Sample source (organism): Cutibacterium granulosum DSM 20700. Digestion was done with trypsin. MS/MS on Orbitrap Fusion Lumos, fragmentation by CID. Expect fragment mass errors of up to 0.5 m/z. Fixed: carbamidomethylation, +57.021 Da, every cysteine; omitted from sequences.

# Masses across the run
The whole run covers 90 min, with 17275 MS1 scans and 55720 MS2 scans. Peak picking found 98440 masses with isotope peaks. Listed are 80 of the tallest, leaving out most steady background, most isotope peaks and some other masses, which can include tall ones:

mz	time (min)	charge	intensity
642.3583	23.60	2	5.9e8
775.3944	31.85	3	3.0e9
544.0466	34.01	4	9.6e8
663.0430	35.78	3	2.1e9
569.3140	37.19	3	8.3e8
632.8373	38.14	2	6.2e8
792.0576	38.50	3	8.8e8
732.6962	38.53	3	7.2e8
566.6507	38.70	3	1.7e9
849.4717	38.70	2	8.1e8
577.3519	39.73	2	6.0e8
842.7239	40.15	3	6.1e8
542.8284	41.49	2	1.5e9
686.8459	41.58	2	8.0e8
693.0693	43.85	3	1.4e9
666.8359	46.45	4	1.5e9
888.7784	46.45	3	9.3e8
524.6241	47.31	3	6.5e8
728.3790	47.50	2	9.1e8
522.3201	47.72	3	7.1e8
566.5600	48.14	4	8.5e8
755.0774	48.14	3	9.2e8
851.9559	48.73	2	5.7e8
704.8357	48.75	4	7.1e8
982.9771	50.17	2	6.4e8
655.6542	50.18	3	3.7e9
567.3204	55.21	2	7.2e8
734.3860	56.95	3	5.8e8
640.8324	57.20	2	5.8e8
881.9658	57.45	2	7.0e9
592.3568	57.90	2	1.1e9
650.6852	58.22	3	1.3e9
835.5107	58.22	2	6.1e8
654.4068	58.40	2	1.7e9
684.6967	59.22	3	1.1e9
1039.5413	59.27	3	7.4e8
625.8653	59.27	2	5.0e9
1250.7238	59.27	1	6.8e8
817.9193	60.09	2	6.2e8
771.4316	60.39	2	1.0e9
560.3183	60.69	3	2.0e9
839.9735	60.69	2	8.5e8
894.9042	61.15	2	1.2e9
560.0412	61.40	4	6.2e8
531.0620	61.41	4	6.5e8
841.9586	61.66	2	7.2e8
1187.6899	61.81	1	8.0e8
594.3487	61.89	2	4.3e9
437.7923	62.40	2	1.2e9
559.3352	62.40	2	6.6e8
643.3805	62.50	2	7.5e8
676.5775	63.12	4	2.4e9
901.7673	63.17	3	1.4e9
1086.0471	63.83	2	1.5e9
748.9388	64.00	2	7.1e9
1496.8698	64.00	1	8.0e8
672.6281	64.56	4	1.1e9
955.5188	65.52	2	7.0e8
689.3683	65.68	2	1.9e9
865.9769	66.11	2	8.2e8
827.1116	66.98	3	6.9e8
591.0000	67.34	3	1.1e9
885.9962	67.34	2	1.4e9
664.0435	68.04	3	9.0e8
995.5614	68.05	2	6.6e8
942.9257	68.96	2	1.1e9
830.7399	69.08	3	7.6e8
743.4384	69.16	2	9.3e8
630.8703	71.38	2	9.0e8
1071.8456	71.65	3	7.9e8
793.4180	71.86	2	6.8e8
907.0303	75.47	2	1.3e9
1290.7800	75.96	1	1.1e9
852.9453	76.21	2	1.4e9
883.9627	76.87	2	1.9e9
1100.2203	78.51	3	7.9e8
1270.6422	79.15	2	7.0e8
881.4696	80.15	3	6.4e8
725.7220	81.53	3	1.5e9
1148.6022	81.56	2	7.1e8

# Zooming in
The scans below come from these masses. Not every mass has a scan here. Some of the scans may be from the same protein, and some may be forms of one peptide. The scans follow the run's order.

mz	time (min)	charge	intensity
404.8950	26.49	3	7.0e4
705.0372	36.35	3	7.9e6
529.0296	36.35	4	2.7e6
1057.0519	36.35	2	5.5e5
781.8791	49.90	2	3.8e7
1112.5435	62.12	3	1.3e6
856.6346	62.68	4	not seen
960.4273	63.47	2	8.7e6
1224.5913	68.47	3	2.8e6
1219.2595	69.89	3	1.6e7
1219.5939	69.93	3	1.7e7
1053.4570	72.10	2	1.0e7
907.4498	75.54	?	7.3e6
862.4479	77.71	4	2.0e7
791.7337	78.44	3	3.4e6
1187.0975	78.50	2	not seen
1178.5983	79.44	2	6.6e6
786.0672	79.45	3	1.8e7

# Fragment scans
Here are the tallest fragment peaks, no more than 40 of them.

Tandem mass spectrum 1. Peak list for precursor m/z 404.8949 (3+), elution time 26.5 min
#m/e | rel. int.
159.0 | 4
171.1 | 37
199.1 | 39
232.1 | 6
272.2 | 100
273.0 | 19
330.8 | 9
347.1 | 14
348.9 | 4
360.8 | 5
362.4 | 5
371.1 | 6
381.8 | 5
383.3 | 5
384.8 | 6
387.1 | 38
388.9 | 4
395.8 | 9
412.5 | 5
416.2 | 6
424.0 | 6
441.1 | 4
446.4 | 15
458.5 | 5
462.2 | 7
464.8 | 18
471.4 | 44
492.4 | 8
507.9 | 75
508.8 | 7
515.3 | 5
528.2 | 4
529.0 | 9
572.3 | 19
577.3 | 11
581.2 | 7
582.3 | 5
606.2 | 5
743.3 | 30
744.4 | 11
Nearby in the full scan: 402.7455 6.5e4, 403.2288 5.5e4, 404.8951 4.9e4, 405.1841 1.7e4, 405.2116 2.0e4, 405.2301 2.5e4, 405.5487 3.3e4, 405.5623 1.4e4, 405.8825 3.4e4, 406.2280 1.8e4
Candidate: VVVDLSGRDPR
Reliability: probable, 90%
Marked peaks:
171.1	a2
199.1	b2
272.2	y2
387.1	y3
458.5	y8++
471.4	b9++
507.9	y9++

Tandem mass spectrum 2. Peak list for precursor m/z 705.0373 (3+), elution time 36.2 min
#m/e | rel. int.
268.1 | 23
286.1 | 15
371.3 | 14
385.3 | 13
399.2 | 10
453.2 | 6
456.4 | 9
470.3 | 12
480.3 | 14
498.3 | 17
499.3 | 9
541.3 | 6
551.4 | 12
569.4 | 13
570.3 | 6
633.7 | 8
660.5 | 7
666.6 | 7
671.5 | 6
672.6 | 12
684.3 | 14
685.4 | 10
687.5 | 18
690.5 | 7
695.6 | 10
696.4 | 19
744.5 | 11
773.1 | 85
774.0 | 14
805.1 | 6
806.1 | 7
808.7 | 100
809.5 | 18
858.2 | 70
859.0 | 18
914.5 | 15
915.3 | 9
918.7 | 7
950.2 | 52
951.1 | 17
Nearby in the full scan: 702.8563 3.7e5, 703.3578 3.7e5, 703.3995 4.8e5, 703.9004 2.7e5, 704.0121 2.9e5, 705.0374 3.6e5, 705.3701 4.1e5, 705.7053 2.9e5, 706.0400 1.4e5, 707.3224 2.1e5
Candidate: LTALVAGEYHVDHGTITSTK
Reliability: probable, 90%
Marked peaks:
268.1	b3-H2O
286.1	b3
371.3	a4
399.2	b4
470.3	a5
480.3	b5-H2O or y9++
498.3	b5
541.3	a6
551.4	b6-H2O
569.4	b6
570.3	b6 M+1
633.7	y18+++
744.5	y13++
773.1	y14++
808.7	y15++
858.2	y16++
914.5	y17++
918.7	b9
950.2	y18++

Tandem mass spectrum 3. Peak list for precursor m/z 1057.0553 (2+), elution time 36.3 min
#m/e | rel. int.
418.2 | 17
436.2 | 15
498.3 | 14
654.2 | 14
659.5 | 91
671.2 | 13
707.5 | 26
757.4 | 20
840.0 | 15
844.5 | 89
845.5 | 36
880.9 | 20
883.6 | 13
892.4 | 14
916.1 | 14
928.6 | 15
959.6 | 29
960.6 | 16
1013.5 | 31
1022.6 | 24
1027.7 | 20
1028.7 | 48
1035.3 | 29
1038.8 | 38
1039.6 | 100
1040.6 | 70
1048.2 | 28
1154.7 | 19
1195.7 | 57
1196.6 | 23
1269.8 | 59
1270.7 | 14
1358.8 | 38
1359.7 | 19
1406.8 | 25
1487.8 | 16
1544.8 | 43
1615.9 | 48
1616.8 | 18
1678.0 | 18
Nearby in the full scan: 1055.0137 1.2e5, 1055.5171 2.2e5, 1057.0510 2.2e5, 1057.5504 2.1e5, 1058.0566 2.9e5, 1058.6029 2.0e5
Candidate: LTALVAGEYHVDHGTITSTK
Reliability: probable, 90%
Marked peaks:
418.2	y4-H2O
436.2	y4
498.3	b5
707.5	y7
844.5	y8
845.5	y8 M+1
959.6	y9
960.6	y9 M+1
1048.2	parent-H2O++
1154.7	b11
1195.7	y11
1196.6	y11 M+1
1269.8	b12
1270.7	b12 M+1
1358.8	y12
1359.7	y12 M+1
1406.8	b13
1487.8	y13
1544.8	y14
1615.9	y15
1616.8	y15 M+1
1678.0	b16

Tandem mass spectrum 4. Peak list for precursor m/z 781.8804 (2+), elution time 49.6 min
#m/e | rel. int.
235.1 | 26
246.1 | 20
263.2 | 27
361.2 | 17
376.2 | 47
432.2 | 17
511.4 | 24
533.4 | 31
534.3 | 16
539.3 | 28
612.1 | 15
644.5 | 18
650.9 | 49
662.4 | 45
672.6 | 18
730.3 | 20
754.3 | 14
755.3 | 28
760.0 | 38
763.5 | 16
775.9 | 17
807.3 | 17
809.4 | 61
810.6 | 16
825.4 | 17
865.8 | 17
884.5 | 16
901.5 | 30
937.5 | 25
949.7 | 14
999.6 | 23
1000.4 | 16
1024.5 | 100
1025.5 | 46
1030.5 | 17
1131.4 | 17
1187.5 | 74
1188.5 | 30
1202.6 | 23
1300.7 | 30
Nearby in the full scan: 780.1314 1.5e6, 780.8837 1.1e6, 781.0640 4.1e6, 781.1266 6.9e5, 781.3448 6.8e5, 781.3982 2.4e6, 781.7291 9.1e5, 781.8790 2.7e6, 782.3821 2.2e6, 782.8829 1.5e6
Candidate: VYLYSQFETADAR
Reliability: secure, 99%
Marked peaks:
235.1	a2
246.1	y2
263.2	b2
361.2	y3
376.2	b3
432.2	y4
511.4	a4
533.4	y5
539.3	b4
650.9	y11++
662.4	y6
754.3	b6
809.4	y7
810.6	y7 M+1
884.5	b7-NH3
901.5	b7
937.5	y8
1024.5	y9
1025.5	y9 M+1
1030.5	b8
1187.5	y10
1188.5	y10 M+1
1202.6	b10
1300.7	y11

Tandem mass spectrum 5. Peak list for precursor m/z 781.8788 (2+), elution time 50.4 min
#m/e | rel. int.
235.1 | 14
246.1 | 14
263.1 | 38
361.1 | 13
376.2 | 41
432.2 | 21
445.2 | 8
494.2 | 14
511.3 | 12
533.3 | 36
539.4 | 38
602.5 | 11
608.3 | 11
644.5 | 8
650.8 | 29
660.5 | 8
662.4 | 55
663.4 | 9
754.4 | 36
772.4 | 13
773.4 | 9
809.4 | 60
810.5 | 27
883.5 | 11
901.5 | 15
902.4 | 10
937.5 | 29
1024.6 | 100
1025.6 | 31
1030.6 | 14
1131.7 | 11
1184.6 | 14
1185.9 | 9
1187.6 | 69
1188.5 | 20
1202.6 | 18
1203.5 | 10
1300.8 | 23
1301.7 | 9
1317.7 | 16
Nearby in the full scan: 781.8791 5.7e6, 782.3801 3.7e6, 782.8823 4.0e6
Same precursor as scan 4. Shared peaks include that scan's y5, y6, y7, y8, y9, y10, y11 and y11++.
Candidate: VYLYSQFETADAR
Reliability: secure, 99%
Marked peaks:
235.1	a2
246.1	y2
263.1	b2
361.1	y3
376.2	b3
432.2	y4
511.3	a4
533.3	y5
539.4	b4
608.3	b5-H2O
650.8	y11++
662.4	y6
663.4	y6 M+1
754.4	b6
809.4	y7
810.5	y7 M+1
883.5	b7-H2O
901.5	b7
902.4	b7 M+1
937.5	y8
1024.6	y9
1025.6	y9 M+1
1030.6	b8
1131.7	b9
1184.6	b10-H2O
1187.6	y10
1188.5	y10 M+1
1202.6	b10
1203.5	b10 M+1
1300.8	y11
1301.7	y11 M+1
1317.7	b11

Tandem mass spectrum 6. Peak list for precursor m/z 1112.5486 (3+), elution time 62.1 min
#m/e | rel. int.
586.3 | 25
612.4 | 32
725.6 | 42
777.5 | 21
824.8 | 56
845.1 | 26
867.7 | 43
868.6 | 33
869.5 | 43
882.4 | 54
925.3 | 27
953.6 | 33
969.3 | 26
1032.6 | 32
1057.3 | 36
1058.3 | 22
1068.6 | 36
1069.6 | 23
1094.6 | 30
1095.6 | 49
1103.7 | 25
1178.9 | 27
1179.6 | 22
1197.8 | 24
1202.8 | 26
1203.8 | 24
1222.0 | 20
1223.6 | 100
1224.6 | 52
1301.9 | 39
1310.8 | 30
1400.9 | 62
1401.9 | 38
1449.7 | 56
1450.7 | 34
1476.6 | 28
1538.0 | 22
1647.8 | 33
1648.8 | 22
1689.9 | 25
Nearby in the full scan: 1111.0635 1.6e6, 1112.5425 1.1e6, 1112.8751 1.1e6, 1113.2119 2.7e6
Candidate: ALQVIAPSHWVVVSNSPTPEPEDGPYDGMSR
Reliability: probable, 90%
Marked peaks:
612.4	y11++
725.6	y13++
824.8	y15++
845.1	b16++
867.7	y16++
882.4	y8
925.3	y17++
1057.3	b20++
1103.7	b10
1202.8	b11
1203.8	b11 M+1
1223.6	y11
1224.6	y11 M+1
1301.9	b12
1400.9	b13
1401.9	b13 M+1
1449.7	y13
1450.7	y13 M+1
1538.0	b29++
1647.8	y15
1648.8	y15 M+1

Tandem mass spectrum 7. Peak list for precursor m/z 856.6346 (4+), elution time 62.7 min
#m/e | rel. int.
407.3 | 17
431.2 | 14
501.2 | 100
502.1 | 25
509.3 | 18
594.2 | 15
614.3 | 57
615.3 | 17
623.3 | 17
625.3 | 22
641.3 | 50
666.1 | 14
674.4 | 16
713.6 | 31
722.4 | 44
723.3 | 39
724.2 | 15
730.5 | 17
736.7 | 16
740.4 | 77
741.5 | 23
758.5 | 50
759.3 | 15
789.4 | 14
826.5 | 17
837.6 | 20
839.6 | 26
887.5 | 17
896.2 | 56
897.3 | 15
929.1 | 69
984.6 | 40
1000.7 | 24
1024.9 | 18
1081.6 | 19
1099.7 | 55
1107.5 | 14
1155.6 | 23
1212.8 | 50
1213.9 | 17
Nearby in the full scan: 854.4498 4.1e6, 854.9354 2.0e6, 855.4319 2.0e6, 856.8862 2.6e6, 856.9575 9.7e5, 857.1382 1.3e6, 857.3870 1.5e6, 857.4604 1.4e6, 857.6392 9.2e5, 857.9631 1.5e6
Candidate: YDQSFVPEFNAGAMENAGCVTHRDEYLFR
Reliability: probable, 90%
Marked peaks:
407.3	b3
623.3	b5-H2O or y15+++
641.3	b5
722.4	b6-H2O
740.4	b6
741.5	b6 M+1
837.6	b7

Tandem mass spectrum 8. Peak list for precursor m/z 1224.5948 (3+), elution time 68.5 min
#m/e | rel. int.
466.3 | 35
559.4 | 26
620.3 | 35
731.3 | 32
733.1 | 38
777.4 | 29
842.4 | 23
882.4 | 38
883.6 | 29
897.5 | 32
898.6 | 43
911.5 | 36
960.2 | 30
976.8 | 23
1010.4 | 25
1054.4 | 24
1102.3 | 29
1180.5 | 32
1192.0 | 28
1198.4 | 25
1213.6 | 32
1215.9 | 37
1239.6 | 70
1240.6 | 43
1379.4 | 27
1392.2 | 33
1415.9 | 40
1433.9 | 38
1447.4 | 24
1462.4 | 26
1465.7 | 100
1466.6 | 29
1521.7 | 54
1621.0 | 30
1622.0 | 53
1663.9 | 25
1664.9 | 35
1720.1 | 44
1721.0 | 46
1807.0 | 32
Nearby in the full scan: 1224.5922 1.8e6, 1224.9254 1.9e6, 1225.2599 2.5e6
Candidate: ATFALQVIAPSHWVVVSNSPTPEPEDGPYDGM[Oxidation]SR selected as M+1
Reliability: favoured, 80%
Alternatives: ATFALQVIAPSHWVVVSN[Deamidated]SPTPEPEDGPYDGM[Oxidation]SR, outside chance, 10%
Marked peaks (first sequence):
466.3	y4
620.3	y11++
731.3	b7
897.5	b9-H2O
898.6	y8
976.8	y18++
1239.6	y11
1240.6	y11 M+1
1415.9	b27++
1465.7	y13
1466.6	y13 M+1
1521.7	b14
1621.0	b15
1663.9	y15
1720.1	b16
1721.0	b16 M+1
1807.0	b17

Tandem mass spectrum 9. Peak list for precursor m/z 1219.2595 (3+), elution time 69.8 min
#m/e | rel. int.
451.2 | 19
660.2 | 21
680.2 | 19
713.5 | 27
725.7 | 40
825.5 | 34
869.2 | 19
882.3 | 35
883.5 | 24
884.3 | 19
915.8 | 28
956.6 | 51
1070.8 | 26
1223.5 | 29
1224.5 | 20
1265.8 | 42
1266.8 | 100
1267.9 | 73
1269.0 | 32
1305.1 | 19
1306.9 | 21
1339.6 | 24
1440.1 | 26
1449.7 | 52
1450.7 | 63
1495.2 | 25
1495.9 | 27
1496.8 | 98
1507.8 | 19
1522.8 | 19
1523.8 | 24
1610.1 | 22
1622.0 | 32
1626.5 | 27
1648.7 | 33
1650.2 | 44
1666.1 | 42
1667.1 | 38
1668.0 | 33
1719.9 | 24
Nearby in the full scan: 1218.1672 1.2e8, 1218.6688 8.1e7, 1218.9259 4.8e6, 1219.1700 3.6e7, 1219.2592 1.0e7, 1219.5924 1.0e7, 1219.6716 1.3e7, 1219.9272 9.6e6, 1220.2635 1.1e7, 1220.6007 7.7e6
Candidate: ATFALQVIAPSHWVVVSNSPTPEPEDGPYDGMSR selected as M+1
Reliability: uncertain, 55%
Marked peaks:
713.5	b7-H2O
725.7	y13++
825.5	y7
882.3	y8
915.8	b9 or y17-H2O++
1223.5	y11
1224.5	y11 M+1
1449.7	y13
1719.9	b16

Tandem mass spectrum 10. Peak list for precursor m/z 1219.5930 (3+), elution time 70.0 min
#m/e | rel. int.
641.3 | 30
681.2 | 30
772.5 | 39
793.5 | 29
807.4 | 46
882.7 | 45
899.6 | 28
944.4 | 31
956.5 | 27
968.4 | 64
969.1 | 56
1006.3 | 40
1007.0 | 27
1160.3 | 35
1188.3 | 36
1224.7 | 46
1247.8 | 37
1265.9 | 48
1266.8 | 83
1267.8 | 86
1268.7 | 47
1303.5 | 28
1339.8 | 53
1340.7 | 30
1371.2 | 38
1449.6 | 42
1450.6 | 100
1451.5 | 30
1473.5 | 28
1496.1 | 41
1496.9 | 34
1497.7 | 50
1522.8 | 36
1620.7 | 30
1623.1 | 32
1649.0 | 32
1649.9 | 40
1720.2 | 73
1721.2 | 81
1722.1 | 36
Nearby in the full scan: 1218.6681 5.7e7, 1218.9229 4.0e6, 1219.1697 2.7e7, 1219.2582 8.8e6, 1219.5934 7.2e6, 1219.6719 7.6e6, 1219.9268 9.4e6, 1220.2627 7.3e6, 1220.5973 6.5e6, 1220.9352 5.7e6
Candidate: ATFALQVIAPSHWVVVSNSPTPEPEDGPYDGMSR selected as M+2
Reliability: outside chance, 25%
Alternatives: ATFALQVIAPSHWVVVSN[Deamidated]SPTPEPEDGPYDGMSR selected as M+1, outside chance, 15%
Marked peaks (first sequence):
882.7	y8
968.4	y18++
1449.6	y13
1720.2	b16
1721.2	b16 M+1

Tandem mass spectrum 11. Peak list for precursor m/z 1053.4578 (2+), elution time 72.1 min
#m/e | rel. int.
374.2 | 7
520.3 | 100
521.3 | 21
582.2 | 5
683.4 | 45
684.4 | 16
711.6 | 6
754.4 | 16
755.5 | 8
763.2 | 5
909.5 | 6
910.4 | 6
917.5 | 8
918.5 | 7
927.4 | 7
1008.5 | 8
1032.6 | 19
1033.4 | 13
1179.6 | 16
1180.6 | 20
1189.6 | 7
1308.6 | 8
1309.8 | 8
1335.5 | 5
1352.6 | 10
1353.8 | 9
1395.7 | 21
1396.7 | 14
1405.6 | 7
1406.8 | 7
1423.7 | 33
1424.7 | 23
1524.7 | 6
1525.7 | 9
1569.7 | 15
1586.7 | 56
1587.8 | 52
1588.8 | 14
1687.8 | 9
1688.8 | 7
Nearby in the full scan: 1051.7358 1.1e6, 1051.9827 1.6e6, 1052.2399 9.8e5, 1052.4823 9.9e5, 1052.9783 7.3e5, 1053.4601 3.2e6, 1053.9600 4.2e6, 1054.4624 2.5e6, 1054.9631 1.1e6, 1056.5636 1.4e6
Candidate: GFDVYESEFDYAYPFEK
Reliability: secure, 99%
Marked peaks:
520.3	y4
521.3	y4 M+1
582.2	b5
683.4	y5
684.4	y5 M+1
754.4	y6
755.5	y6 M+1
763.2	y12++
909.5	b8-H2O
910.4	b8-NH3
917.5	y7
927.4	b8
1032.6	y8
1033.4	y8 M+1
1179.6	y9
1189.6	b10
1308.6	y10
1309.8	y10 M+1
1335.5	b11-NH3
1352.6	b11
1353.8	b11 M+1
1395.7	y11
1396.7	y11 M+1
1405.6	b12-H2O
1423.7	b12
1424.7	b12 M+1
1524.7	y12
1586.7	b13
1587.8	b13 M+1
1687.8	y13
1688.8	y13 M+1

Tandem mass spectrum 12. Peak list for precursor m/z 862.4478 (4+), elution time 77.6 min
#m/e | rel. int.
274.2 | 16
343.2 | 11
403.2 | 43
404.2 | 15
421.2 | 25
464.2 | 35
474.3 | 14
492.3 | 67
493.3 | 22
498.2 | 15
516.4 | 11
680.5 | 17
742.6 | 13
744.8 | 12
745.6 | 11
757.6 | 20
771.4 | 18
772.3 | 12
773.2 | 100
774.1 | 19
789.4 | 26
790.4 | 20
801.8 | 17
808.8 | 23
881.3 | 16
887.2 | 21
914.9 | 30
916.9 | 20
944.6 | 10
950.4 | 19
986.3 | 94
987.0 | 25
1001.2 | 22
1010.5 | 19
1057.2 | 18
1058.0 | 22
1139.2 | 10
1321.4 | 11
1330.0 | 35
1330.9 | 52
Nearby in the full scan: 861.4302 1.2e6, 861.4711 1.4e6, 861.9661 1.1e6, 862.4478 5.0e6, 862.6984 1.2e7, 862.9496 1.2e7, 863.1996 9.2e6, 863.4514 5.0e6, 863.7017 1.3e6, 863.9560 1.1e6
Compared with scan 2, this peptide measures about 1333.67 Da heavier. The peaks in common include scan 2's y14++, y17++ and y18++.
Candidate: WSFAPTVPIATYLTALVAGEYHVDHGTITSTK
Reliability: probable, 90%
Marked peaks:
274.2	b2
403.2	b3-H2O
404.2	b3-H2O M+1
421.2	b3
464.2	a4
474.3	b4-H2O
492.3	b4
493.3	b4 M+1
771.4	b7-H2O
772.3	b7-H2O M+1
773.2	y14++
789.4	b7
887.2	y25+++
914.9	y17++
916.9	b17++
950.4	y18++
986.3	y28+++
1057.2	y20++
1330.0	y25++

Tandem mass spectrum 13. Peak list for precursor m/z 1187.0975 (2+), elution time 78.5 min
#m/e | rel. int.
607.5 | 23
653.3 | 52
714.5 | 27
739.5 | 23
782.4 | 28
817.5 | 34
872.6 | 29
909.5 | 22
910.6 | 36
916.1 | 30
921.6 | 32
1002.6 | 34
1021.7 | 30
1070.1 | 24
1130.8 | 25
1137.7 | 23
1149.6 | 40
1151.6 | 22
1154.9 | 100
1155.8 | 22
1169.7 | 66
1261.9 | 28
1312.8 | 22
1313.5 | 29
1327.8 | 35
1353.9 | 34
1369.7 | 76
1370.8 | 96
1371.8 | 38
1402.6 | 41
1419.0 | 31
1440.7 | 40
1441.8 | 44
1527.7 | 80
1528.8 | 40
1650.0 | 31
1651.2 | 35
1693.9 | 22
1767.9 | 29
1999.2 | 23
Candidate: IILGTYALSAGYFDAYYGSAQK selected as M+1
Reliability: probable, 90%
Marked peaks:
653.3	y6
714.5	b7-H2O
817.5	a8
1002.6	y9
1149.6	y10
1312.8	y11
1369.7	y12
1370.8	b13
1371.8	b13 M+1
1440.7	y13
1441.8	y13 M+1
1527.7	y14
1528.8	y14 M+1
1693.9	y16-H2O

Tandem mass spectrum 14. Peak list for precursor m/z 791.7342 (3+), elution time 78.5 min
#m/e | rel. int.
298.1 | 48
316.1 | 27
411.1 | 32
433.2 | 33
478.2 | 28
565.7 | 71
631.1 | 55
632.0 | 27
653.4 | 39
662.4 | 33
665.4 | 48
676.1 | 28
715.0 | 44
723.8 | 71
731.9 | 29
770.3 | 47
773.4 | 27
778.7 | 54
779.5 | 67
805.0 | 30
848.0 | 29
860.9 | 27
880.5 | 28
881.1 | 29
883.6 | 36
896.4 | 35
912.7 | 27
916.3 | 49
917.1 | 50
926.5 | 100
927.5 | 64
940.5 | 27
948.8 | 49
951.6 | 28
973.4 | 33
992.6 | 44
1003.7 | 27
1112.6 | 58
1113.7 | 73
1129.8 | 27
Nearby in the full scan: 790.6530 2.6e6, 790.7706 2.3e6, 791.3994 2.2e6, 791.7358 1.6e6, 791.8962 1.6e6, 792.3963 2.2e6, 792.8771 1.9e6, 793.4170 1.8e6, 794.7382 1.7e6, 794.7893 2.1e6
Candidate: DVTILHELAHMWFGDLVTM[Oxidation]K selected as M+1
Reliability: probable, 90%
Marked peaks:
316.1	b3
565.7	b10++ or y14+++
631.1	b11++
723.8	b12++
779.5	y7
883.6	b15++
916.3	y15++
926.5	y8
927.5	y8 M+1
992.6	b9
1112.6	y9
1113.7	b19++

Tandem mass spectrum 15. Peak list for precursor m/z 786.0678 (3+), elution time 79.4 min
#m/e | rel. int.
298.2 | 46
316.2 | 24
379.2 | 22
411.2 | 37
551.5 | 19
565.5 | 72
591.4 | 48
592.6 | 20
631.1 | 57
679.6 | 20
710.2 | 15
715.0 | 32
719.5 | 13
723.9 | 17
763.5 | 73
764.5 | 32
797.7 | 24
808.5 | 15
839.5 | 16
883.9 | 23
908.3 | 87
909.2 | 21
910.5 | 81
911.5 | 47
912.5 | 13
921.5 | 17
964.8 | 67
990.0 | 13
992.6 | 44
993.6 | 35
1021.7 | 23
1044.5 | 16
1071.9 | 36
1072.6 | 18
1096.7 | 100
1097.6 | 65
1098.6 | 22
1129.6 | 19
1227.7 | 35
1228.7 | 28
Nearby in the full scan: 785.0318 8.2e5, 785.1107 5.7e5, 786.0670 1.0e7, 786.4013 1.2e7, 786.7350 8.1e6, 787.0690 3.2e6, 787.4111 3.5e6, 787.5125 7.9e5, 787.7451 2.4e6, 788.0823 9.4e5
Candidate: DVTILHELAHMWFGDLVTMK
Reliability: secure, 99%
Marked peaks:
298.2	b3-H2O
316.2	b3
379.2	y3
565.5	b10++
591.4	y5
592.6	y5 M+1
631.1	b11++
679.6	b6
715.0	y18+++ or b12-H2O++
723.9	b12++
763.5	y7
764.5	y7 M+1
797.7	b13++
808.5	b7
839.5	y14++
908.3	y15++
910.5	y8
911.5	y8 M+1
921.5	b8
964.8	y16++
990.0	b17++
992.6	b9
993.6	b9 M+1
1071.9	y18++
1096.7	y9
1097.6	y9 M+1
1129.6	b10
1227.7	y10
1228.7	y10 M+1

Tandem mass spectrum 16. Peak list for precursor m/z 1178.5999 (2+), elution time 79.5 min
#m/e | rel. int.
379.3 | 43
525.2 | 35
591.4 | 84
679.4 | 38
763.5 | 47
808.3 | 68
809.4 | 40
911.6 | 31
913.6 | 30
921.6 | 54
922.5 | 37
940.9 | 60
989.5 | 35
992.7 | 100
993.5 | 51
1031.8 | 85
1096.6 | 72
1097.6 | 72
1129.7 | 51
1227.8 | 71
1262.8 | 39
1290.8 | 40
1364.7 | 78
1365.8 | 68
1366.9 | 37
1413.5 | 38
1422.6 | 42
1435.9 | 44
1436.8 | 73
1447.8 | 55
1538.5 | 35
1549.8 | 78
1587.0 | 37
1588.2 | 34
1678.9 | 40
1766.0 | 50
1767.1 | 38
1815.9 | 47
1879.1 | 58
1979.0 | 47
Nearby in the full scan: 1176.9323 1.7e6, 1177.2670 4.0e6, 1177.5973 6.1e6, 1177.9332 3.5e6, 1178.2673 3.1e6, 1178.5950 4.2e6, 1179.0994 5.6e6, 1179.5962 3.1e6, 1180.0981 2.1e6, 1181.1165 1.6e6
Same neutral mass as scan 15, in a different charge state and at about the same time. The peaks in common include scan 15's b8, b9, b10, y3, y5, y7, y9 and y10.
Candidate: DVTILHELAHMWFGDLVTMK
Reliability: secure, 99%
Marked peaks:
379.3	y3
591.4	y5
679.4	b6
763.5	y7
808.3	b7
809.4	b7 M+1
921.6	b8
922.5	b8 M+1
992.7	b9
993.5	b9 M+1
1096.6	y9
1129.7	b10
1227.8	y10
1364.7	y11
1365.8	y11 M+1
1435.9	y12
1766.0	b15
1767.1	b15 M+1
1879.1	b16

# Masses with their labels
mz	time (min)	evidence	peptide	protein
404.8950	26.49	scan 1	VVVDLSGRDPR	Aminopeptidase N (A0A9X5R413)
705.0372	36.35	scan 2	LTALVAGEYHVDHGTITSTK	Aminopeptidase N (A0A9X5R413)
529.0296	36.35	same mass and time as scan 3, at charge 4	LTALVAGEYHVDHGTITSTK	Aminopeptidase N (A0A9X5R413)
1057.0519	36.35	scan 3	LTALVAGEYHVDHGTITSTK	Aminopeptidase N (A0A9X5R413)
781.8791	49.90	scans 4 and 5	VYLYSQFETADAR	Aminopeptidase N (A0A9X5R413)
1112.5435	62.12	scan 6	ALQVIAPSHWVVVSNSPTPEPEDGPYDGMSR	Aminopeptidase N (A0A9X5R413)
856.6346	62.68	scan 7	YDQSFVPEFNAGAMENAGCVTHRDEYLFR	Aminopeptidase N (A0A9X5R413)
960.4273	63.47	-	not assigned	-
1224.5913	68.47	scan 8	ATFALQVIAPSHWVVVSNSPTPEPEDGPYDGM[Oxidation]SR selected as M+1 (uncertain)	Aminopeptidase N (A0A9X5R413)
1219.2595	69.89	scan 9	ATFALQVIAPSHWVVVSNSPTPEPEDGPYDGMSR selected as M+1 (uncertain)	Aminopeptidase N (A0A9X5R413), if the peptide is right
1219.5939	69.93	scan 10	ATFALQVIAPSHWVVVSNSPTPEPEDGPYDGMSR selected as M+2 (only a guess)	Aminopeptidase N (A0A9X5R413), if the peptide is right
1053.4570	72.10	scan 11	GFDVYESEFDYAYPFEK	Aminopeptidase N (A0A9X5R413)
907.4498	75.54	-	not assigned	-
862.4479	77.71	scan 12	WSFAPTVPIATYLTALVAGEYHVDHGTITSTK	Aminopeptidase N (A0A9X5R413)
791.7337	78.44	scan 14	DVTILHELAHMWFGDLVTM[Oxidation]K selected as M+1	Aminopeptidase N (A0A9X5R413)
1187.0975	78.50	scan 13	IILGTYALSAGYFDAYYGSAQK selected as M+1	gatA
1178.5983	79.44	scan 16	DVTILHELAHMWFGDLVTMK	Aminopeptidase N (A0A9X5R413)
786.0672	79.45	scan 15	DVTILHELAHMWFGDLVTMK	Aminopeptidase N (A0A9X5R413)

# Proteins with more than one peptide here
- Scans 1, 2, 3, 4, 5, 6, 7, 8, 11, 12, 14, 15 and 16: 9 peptides of Aminopeptidase N (L860_02680, A0A9X5R413). These scans cover residues 25-35, 127-139, 152-217, 246-291 and 303-322 of its 865 residues. Scans 9 and 10 may belong here too.